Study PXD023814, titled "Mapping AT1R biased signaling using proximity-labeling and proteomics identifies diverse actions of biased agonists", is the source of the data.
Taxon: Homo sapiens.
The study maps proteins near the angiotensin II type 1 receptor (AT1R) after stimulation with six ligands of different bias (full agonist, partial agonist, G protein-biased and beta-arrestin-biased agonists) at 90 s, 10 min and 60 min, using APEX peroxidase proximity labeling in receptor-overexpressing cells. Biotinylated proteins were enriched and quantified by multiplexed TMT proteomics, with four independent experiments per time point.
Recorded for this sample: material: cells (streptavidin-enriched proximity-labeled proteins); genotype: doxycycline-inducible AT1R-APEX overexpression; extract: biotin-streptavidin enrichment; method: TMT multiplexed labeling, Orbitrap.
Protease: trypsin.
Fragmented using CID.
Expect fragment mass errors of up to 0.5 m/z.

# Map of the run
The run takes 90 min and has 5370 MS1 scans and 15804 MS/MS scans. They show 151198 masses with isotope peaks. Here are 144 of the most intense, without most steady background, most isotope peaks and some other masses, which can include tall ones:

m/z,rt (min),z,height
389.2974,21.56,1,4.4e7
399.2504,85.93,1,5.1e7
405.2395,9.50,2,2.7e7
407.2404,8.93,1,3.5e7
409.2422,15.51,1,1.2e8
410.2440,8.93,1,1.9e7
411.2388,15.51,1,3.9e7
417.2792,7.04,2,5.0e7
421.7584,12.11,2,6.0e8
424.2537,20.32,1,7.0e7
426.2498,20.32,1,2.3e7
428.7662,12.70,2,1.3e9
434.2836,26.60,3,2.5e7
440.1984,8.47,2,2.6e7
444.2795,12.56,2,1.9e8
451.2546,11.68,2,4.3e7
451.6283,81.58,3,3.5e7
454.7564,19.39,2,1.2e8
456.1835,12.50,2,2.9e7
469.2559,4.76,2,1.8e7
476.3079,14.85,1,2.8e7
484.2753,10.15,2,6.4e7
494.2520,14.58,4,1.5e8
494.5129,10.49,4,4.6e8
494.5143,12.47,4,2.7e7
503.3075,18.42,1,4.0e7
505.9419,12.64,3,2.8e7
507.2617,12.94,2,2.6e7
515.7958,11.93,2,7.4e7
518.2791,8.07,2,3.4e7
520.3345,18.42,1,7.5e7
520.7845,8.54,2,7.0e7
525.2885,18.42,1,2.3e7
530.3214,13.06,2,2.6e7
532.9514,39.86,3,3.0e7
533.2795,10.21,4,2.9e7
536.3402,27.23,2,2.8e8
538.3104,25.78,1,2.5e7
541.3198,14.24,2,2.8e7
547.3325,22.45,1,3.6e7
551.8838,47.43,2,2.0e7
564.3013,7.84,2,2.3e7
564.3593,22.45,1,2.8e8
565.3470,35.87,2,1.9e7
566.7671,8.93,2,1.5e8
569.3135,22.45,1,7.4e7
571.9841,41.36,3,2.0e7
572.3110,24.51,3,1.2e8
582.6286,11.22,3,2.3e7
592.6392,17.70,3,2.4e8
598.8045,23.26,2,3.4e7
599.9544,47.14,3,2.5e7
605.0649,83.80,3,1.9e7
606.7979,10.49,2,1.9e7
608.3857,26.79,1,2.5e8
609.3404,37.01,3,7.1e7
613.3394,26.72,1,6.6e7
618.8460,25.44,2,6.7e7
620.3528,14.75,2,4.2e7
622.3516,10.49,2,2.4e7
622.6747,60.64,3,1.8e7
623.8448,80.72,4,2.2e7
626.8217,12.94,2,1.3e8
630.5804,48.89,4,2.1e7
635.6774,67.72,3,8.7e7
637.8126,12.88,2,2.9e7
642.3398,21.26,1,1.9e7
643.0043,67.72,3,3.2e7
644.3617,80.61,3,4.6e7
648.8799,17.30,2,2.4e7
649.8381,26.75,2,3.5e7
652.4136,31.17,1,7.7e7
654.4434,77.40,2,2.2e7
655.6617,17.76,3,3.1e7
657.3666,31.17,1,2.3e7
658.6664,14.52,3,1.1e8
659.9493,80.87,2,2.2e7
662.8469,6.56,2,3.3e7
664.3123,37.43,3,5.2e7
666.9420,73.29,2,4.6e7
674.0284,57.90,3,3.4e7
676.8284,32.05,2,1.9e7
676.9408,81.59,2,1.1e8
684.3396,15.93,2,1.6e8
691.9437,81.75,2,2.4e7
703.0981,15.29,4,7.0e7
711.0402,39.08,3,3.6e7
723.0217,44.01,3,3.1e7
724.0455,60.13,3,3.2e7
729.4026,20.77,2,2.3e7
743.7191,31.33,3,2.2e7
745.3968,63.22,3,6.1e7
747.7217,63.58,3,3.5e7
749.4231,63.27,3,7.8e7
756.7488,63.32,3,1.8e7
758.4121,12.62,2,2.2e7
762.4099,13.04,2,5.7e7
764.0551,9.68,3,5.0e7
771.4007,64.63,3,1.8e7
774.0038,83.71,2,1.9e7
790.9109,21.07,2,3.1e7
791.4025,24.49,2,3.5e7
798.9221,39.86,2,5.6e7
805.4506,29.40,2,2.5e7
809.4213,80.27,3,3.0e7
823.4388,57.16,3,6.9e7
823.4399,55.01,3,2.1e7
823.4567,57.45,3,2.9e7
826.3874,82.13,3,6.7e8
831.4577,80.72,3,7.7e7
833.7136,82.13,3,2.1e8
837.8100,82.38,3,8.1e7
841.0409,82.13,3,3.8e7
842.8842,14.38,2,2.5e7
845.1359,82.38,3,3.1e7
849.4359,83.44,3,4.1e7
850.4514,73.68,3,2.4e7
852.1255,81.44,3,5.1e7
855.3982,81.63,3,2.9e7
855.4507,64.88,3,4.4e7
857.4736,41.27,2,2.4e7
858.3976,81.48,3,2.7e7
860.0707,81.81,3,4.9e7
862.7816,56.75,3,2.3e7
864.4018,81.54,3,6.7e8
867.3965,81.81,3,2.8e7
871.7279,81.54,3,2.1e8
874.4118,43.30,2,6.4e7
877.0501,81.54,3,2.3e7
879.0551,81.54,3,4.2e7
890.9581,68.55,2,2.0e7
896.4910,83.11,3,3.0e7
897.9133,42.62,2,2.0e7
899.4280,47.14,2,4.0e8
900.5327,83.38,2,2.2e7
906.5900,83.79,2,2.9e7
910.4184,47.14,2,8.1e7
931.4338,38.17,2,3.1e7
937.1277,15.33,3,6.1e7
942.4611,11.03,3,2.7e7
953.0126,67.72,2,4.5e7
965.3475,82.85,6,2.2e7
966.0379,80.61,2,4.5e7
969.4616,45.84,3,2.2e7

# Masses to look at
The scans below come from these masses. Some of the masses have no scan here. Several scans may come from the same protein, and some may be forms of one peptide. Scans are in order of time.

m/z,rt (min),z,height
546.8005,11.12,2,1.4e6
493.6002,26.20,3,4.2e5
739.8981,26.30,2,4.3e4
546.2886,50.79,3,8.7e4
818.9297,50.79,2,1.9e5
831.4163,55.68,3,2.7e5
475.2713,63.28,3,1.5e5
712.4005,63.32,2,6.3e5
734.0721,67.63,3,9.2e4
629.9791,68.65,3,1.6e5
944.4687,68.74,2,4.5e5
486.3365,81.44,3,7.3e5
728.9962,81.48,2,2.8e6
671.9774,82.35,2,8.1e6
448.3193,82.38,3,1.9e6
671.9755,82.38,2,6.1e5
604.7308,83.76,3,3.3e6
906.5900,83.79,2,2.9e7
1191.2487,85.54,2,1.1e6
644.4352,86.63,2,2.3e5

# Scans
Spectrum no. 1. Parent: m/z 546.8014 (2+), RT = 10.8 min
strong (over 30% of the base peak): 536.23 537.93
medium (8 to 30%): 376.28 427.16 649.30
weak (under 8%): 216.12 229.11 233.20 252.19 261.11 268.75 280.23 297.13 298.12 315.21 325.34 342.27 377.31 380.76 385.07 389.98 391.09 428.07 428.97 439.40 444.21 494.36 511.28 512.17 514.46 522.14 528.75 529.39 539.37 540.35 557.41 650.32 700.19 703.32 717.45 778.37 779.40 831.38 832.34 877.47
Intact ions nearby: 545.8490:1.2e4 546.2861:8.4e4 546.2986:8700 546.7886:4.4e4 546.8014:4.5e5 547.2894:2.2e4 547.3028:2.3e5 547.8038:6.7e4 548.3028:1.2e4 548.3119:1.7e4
Sequence: QSVELC[Carbamidomethyl]K[TMT6plex] (confidence 0.98)
Peak annotations: b3-NH3 298.12 | b3 315.21 | y1 376.28 | y1 iso1 377.31 | y4 2+ 389.98 | b4-NH3 427.16 | b4-NH3 iso1 428.07 | y5 2+ 439.40 | b4 444.21 | y2 536.23 | precursor-H2O 2+ 537.93 | b5-H2O 539.37 | b5 557.41 | y3 649.30 | y3 iso1 650.32 | b6-NH3 700.19 | b6 717.45 | y4 778.37 | y4 iso1 779.40 | y5 877.47

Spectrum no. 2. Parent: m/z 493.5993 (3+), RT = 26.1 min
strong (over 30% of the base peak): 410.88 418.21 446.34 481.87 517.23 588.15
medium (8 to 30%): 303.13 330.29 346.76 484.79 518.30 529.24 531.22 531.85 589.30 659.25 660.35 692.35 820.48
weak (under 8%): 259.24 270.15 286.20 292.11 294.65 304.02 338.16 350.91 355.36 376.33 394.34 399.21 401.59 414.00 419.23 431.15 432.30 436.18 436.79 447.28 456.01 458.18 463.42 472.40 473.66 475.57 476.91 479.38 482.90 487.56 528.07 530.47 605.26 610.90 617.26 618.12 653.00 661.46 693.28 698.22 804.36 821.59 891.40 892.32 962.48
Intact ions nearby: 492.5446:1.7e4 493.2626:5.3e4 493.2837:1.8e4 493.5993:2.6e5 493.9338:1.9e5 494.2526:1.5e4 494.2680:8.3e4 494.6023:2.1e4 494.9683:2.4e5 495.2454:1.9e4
Sequence: [TMT6plex]-LGEYQAAVDGAR (confidence 0.99)
Peak annotations: y6 2+ 294.65 | y3 303.13 | y7 2+ 330.29 | b4 2+ 346.76 | y8 2+ 394.34 | b5 2+ 410.88 | y4 418.21 | y4 iso1 419.23 | b6 2+ 446.34 | b7 2+ 481.87 | y5 517.23 | y5 iso1 518.30 | b3 529.24 | b8 2+ or y10-H2O 2+ 531.22 | y6 588.15 | y6 iso1 589.30 | b10 2+ 617.26 | y7 659.25 | y7 iso1 660.35 | b4 692.35 | b4 iso1 693.28 | b5 820.48 | b5 iso1 821.59 | b6 891.40 | b6 iso1 892.32 | b7 962.48

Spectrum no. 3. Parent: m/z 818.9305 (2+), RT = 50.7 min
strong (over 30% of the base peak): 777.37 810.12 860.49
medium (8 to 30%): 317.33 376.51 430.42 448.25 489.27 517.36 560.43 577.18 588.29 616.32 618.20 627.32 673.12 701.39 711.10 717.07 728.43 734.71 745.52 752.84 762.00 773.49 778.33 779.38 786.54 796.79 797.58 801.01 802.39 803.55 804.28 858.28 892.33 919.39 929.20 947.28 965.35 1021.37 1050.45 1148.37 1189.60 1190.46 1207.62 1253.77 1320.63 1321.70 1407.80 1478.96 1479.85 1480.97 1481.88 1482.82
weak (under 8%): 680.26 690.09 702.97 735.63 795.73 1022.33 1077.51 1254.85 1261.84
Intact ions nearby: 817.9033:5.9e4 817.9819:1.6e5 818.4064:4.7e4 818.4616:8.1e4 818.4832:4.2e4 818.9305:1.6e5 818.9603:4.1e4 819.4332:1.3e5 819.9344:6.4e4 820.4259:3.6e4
Sequence: [TMT6plex]-SLSVEDSLEC[Carbamidomethyl]LR (confidence 0.99)
Peak annotations: b1 317.33 | b2 430.42 | y3 448.25 | a3 489.27 | b3 517.36 | y4 577.18 | a4 588.29 | b4 616.32 | y5 690.09 | b5 745.52 | y6 777.37 | y6 iso1 778.33 | precursor-H2O 2+ 810.12 | b6 860.49 | y7 892.33 | y8 1021.37 | y8 iso1 1022.33 | b9 1189.60 | b9 iso1 1190.46 | y10 1207.62 | y11 1320.63 | y11 iso1 1321.70

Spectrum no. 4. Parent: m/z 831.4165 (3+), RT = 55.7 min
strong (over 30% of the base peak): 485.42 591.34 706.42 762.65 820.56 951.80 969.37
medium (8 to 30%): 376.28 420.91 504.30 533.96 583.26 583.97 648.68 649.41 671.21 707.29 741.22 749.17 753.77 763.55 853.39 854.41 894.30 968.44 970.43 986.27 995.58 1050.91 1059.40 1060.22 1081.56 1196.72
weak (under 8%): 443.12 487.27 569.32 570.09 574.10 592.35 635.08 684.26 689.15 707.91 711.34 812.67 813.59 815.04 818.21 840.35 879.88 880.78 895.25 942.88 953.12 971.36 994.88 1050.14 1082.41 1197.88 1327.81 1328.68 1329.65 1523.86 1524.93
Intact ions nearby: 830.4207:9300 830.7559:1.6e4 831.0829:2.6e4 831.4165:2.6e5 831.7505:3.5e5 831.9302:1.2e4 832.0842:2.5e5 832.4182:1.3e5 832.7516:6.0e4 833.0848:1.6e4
Sequence: [TMT6plex]-IAC[Carbamidomethyl]HEEPVMDLDFDSQK[TMT6plex] (confidence 0.99)
Peak annotations: y1 376.28 | b5 2+ 420.91 | b6 2+ 485.42 | y2-NH3 487.27 | y2 504.30 | b7 2+ 533.96 | b8 2+ 583.26 | y3 591.34 | y3 iso1 592.35 | b9 2+ 648.68 | y4 706.42 | y4 iso1 707.29 | b4 711.34 | y11 2+ 762.65 | b12 2+ 820.56 | b5 840.35 | y5 853.39 | b13 2+ 894.30 | b14 2+ 951.80 | y6 968.44 | b6 969.37 | b6 iso1 970.43 | b15 2+ 994.88 | b16-H2O 2+ 1050.14 | b16 2+ 1059.40 | y7 1081.56 | y7 iso1 1082.41 | y8 1196.72 | y8 iso1 1197.88 | y11 1523.86

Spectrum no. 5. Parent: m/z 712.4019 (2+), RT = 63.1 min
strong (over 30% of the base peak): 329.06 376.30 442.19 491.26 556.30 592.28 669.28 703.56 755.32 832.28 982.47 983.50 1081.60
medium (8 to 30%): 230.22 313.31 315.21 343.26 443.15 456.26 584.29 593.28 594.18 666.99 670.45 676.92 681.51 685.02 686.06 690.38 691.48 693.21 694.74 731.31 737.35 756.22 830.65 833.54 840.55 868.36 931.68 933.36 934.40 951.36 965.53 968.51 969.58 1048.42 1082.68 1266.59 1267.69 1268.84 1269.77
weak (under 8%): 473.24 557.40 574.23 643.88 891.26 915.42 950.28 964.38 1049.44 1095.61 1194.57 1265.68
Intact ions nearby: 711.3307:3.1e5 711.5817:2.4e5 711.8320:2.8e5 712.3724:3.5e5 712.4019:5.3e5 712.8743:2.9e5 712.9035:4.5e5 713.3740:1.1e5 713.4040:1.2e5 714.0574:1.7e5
Sequence: [TMT6plex]-LLQFVTGTC[Carbamidomethyl]R (confidence 0.99)
Peak annotations: a1 315.21 | b1 343.26 | b2 456.26 | a3 556.30 | b3 584.29 | y5 594.18 | y6 693.21 | precursor-H2O 2+ 703.56 | b4 731.31 | b5 830.65 | y7 840.55 | b6 931.68 | y8 968.51 | y8 iso1 969.58 | y9 1081.60 | y9 iso1 1082.68

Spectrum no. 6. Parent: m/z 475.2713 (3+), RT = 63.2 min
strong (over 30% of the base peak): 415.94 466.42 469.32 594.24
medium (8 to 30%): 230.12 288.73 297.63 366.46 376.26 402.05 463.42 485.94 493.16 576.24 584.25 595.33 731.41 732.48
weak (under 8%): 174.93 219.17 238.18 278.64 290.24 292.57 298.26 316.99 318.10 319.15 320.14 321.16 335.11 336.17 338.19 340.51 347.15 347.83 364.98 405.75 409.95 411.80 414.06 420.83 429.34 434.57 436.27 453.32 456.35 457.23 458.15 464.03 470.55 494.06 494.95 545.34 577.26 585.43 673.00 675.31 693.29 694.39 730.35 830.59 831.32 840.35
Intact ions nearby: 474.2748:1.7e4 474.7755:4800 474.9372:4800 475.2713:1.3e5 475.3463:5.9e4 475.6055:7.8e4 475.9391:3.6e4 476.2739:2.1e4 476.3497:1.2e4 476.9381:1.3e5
The same neutral mass as scan 5, in a different charge state and at about the same time. The peaks in common include scan 5's b3, b4, b5, y5, y6 and y7.
Sequence: [TMT6plex]-LLQFVTGTC[Carbamidomethyl]R (confidence 0.99)
Peak annotations: y5-H2O 2+ 288.73 | y5 2+ 297.63 | y2-NH3 318.10 | y2 335.11 | y6 2+ 347.15 | b4 2+ 366.46 | b5 2+ 415.94 | y7 2+ 420.83 | y3 436.27 | b6-H2O 2+ 457.23 | b6 2+ 466.42 | precursor-H2O 3+ 469.32 | b7-H2O 2+ 485.94 | y4 493.16 | y4 iso1 494.06 | y5-H2O 576.24 | y5-H2O iso1 577.26 | b3 584.25 | b3 iso1 585.43 | y5 594.24 | y5 iso1 595.33 | y6 693.29 | b4 731.41 | b4 iso1 732.48 | b5 830.59 | y7 840.35

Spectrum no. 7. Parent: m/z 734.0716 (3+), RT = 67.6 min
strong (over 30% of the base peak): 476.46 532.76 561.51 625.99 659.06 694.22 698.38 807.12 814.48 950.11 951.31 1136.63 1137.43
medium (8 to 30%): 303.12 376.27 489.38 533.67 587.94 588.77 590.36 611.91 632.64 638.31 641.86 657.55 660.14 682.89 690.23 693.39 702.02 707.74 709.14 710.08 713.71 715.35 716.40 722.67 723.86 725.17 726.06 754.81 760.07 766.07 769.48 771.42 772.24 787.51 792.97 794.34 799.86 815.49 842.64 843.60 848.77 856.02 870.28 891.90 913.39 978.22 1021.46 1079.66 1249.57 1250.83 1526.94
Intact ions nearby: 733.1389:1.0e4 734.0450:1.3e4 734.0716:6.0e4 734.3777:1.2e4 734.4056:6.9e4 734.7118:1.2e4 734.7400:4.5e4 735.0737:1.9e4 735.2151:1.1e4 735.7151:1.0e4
Against scan 2, the neutral mass is about 721.42 Da heavier. Recurring here: that scan's y3, y6 and y7. Moved by the same mass, divided by the ion's charge: scan 2's b4 2+ to 707.74 (b11 2+ here), b5 2+ to 771.42 (b12 2+ here), b6 2+ to 807.12 (b13 2+ here), b7 2+ to 842.64 (b14 2+ here), b10 2+ to 978.22 (b17 2+ here).
Sequence: [TMT6plex]-LASTLVHLGEYQAAVDGAR (confidence 0.99)
Peak annotations: y3 303.12 | b7 2+ 476.46 | b8 2+ 532.76 | b9 2+ 561.51 | y6 587.94 | b10 2+ 625.99 | y7 659.06 | y7 iso1 660.14 | y13 2+ 694.22 | b11-H2O 2+ 698.38 | b11 2+ 707.74 | b5 715.35 | b12 2+ 771.42 | y8 787.51 | y15 2+ 799.86 | b13 2+ 807.12 | b6 814.48 | b6 iso1 815.49 | b14 2+ 842.64 | b15 2+ 891.90 | b17 2+ 978.22 | y11 1136.63 | y12 1249.57

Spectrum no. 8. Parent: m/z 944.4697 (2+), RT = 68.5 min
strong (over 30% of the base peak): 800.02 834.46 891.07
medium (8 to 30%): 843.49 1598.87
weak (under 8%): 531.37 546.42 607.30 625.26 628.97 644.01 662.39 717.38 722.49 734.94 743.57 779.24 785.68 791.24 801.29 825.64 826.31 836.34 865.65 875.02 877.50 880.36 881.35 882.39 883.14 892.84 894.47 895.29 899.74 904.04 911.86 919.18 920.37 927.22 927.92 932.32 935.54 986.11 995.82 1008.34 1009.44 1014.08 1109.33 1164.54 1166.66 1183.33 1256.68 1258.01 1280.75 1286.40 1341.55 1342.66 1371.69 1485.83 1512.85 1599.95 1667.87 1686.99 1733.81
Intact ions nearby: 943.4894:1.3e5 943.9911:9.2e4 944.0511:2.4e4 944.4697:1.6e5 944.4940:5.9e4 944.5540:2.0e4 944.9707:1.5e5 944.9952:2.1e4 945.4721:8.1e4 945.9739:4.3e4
Sequence: [TMT6plex]-TSIDAYDNFDNISLA (confidence 0.90)
Peak annotations: b3 531.37 | b5 717.38 | b13 2+ 843.49 | b6 880.36 | b6 iso1 881.35 | precursor-H2O 2+ 935.54 | b9 1256.68 | b12 1598.87 | b12 iso1 1599.95

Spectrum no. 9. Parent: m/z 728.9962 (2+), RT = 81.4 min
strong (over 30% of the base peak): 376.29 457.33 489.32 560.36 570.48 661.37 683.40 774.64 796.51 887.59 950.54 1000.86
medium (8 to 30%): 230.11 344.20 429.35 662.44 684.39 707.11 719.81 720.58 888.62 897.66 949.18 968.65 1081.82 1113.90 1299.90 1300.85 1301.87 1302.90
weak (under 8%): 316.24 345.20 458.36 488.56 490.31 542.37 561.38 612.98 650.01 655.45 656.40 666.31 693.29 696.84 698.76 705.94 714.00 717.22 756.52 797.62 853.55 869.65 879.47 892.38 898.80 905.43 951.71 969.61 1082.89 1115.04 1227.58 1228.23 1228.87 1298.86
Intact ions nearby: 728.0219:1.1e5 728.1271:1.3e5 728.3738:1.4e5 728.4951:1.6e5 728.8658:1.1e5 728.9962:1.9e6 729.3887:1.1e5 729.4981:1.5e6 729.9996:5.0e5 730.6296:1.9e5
Sequence: [TMT6plex]-NLLILTAIK[TMT6plex] (confidence 0.99)
Peak annotations: a1 316.24 | b1 344.20 | y1 376.29 | a2 429.35 | b2 457.33 | b2 iso1 458.36 | y2 489.32 | y2 iso1 490.31 | y3 560.36 | y3 iso1 561.38 | b3 570.48 | a4 655.45 | y4 661.37 | y4 iso1 662.44 | b4-NH3 666.31 | b4 683.40 | b4 iso1 684.39 | precursor-H2O 2+ 719.81 | y5-H2O 756.52 | y5 774.64 | b5 796.51 | b5 iso1 797.62 | b6-H2O 879.47 | y6 887.59 | y6 iso1 888.62 | b6 897.66 | b6 iso1 898.80 | b7-H2O 950.54 | b7 968.65 | b7 iso1 969.61 | y7 1000.86 | b8 1081.82 | b8 iso1 1082.89 | y8 1113.90 | y8 iso1 1115.04

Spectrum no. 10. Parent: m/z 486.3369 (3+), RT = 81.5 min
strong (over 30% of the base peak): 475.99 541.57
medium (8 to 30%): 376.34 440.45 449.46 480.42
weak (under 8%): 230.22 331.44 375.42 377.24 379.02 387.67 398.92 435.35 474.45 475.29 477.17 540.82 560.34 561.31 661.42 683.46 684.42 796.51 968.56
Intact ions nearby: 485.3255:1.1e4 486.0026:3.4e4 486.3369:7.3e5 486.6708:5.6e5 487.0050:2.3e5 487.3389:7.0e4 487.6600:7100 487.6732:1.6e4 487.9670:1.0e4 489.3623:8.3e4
Same neutral mass as scan 9, at another charge and at about the same time. Recurring here: that scan's b4, b5, b7, y1, y3 and y4.
Sequence: [TMT6plex]-NLLILTAIK[TMT6plex] (confidence 0.99)
Peak annotations: y4 2+ 331.44 | y1 376.34 | y1 iso1 377.24 | b5 2+ 398.92 | b6-H2O 2+ 440.45 | b6 2+ 449.46 | b7-H2O 2+ 475.99 | precursor-H2O 3+ 480.42 | b8 2+ 541.57 | y3 560.34 | y3 iso1 561.31 | y4 661.42 | b4 683.46 | b4 iso1 684.42 | b5 796.51 | b7 968.56

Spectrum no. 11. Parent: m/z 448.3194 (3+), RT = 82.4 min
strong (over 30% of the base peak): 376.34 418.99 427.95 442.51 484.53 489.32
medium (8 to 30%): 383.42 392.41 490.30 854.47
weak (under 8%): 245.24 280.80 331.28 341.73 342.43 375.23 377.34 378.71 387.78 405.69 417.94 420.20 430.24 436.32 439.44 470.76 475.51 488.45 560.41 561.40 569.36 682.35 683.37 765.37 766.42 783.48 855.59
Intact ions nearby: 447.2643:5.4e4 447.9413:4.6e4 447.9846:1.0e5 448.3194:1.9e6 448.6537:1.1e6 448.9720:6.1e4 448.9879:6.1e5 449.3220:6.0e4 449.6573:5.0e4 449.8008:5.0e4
Against scan 9, this peptide measures about 114.04 Da lighter. Recurring here: that scan's y1, y2 and y3. Moved by the same mass: that scan's b4 to 569.36 (b3 here), b5 to 682.35 (b4 here), b6 to 783.48 (b5 here), b7 to 854.47 (b6 here).
Sequence: [TMT6plex]-LLILTAIK[TMT6plex] (confidence 0.99)
Peak annotations: y2 2+ 245.24 | y3 2+ 280.80 | y4 2+ 331.28 | y1 376.34 | y1 iso1 377.34 | y5-H2O 2+ 378.71 | b5-H2O 2+ 383.42 | b5 2+ 392.41 | b6-H2O 2+ 418.99 | b6 2+ 427.95 | precursor-H2O 3+ 442.51 | b7-H2O 2+ 475.51 | b7 2+ 484.53 | y2 489.32 | y2 iso1 490.30 | y3 560.41 | y3 iso1 561.40 | b3 569.36 | b4 682.35 | b4 iso1 683.37 | b5 783.48 | b6 854.47 | b6 iso1 855.59

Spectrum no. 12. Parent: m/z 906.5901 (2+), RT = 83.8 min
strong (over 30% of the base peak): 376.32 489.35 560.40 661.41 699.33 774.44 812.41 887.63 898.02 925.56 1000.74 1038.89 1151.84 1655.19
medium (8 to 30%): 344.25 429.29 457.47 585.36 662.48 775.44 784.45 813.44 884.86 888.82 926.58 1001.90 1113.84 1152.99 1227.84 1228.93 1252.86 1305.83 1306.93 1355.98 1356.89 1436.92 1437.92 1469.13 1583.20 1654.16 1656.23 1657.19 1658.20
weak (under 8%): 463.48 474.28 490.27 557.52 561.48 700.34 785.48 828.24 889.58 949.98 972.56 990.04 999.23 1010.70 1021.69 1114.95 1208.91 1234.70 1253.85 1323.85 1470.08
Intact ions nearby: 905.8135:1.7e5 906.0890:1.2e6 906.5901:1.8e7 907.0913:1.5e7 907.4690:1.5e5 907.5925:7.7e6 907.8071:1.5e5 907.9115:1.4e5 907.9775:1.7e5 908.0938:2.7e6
Against scan 10, the neutral mass is about 355.18 Da heavier. The peaks in common include scan 10's y1, y3 and y4. Shifted by that mass: scan 10's b5 to 1151.84 (b8 here), b7 to 1323.85 (b10 here).
Sequence: [TMT6plex]-NLQNLLILTAIK[TMT6plex] (confidence 0.99)
Peak annotations: b1 344.25 | y1 376.32 | a2 429.29 | b2 457.47 | y2 489.35 | y2 iso1 490.27 | y3 560.40 | y3 iso1 561.48 | b3 585.36 | y4 661.41 | y4 iso1 662.48 | b4 699.33 | b4 iso1 700.34 | y5 774.44 | y5 iso1 775.44 | a5 784.45 | b5 812.41 | b5 iso1 813.44 | y6 887.63 | y6 iso1 888.82 | precursor-H2O 2+ 898.02 | b6 925.56 | b6 iso1 926.58 | y7 1000.74 | y7 iso1 1001.90 | a7 1010.70 | b7-NH3 1021.69 | y8 1113.84 | y8 iso1 1114.95 | b8 1151.84 | b8 iso1 1152.99 | y9 1227.84 | y9 iso1 1228.93 | b9-H2O 1234.70 | b9 1252.86 | b9 iso1 1253.85 | b10-H2O 1305.83 | b10-H2O iso1 1306.93 | b10 1323.85 | y10 1355.98 | y10 iso1 1356.89 | b11 1436.92 | b11 iso1 1437.92 | y11 1469.13 | y11 iso1 1470.08

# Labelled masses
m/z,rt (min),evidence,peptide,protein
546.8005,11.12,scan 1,QSVELC[Carbamidomethyl]K[TMT6plex],CLTC (or a close relative)
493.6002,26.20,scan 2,[TMT6plex]-LGEYQAAVDGAR,CLTC
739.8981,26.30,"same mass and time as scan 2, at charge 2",[TMT6plex]-LGEYQAAVDGAR,CLTC
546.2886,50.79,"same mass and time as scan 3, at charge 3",[TMT6plex]-SLSVEDSLEC[Carbamidomethyl]LR,CLTC
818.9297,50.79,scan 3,[TMT6plex]-SLSVEDSLEC[Carbamidomethyl]LR,CLTC
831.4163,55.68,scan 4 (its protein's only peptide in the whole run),[TMT6plex]-IAC[Carbamidomethyl]HEEPVMDLDFDSQK[TMT6plex],GNB1L (rests on one peptide)
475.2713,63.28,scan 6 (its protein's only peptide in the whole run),[TMT6plex]-LLQFVTGTC[Carbamidomethyl]R,ITCH (or a close relative) (rests on one peptide)
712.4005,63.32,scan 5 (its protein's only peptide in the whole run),[TMT6plex]-LLQFVTGTC[Carbamidomethyl]R,ITCH (or a close relative) (rests on one peptide)
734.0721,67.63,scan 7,[TMT6plex]-LASTLVHLGEYQAAVDGAR,CLTC
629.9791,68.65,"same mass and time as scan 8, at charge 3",[TMT6plex]-TSIDAYDNFDNISLA,CLTC
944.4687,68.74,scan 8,[TMT6plex]-TSIDAYDNFDNISLA,CLTC
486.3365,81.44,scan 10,[TMT6plex]-NLLILTAIK[TMT6plex],CLTC (or a close relative)
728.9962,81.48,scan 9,[TMT6plex]-NLLILTAIK[TMT6plex],CLTC (or a close relative)
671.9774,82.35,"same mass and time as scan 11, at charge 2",[TMT6plex]-LLILTAIK[TMT6plex],CLTC (or a close relative)
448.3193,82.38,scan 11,[TMT6plex]-LLILTAIK[TMT6plex],CLTC (or a close relative)
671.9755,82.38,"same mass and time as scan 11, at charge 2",[TMT6plex]-LLILTAIK[TMT6plex],CLTC (or a close relative)
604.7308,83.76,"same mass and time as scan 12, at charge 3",[TMT6plex]-NLQNLLILTAIK[TMT6plex],CLTC (or a close relative)
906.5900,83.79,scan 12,[TMT6plex]-NLQNLLILTAIK[TMT6plex],CLTC (or a close relative)
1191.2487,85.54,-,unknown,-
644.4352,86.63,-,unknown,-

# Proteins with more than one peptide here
- Scans 1, 2, 3, 7, 8, 9, 10, 11 and 12: 8 peptides of Clathrin heavy chain 1 (CLTC, Q00610). These scans cover residues 657-668, 1023-1034, 1227-1245, 1482-1496 and 1523-1529 of its 1675 residues. 4 of the peptides could also come from a close relative.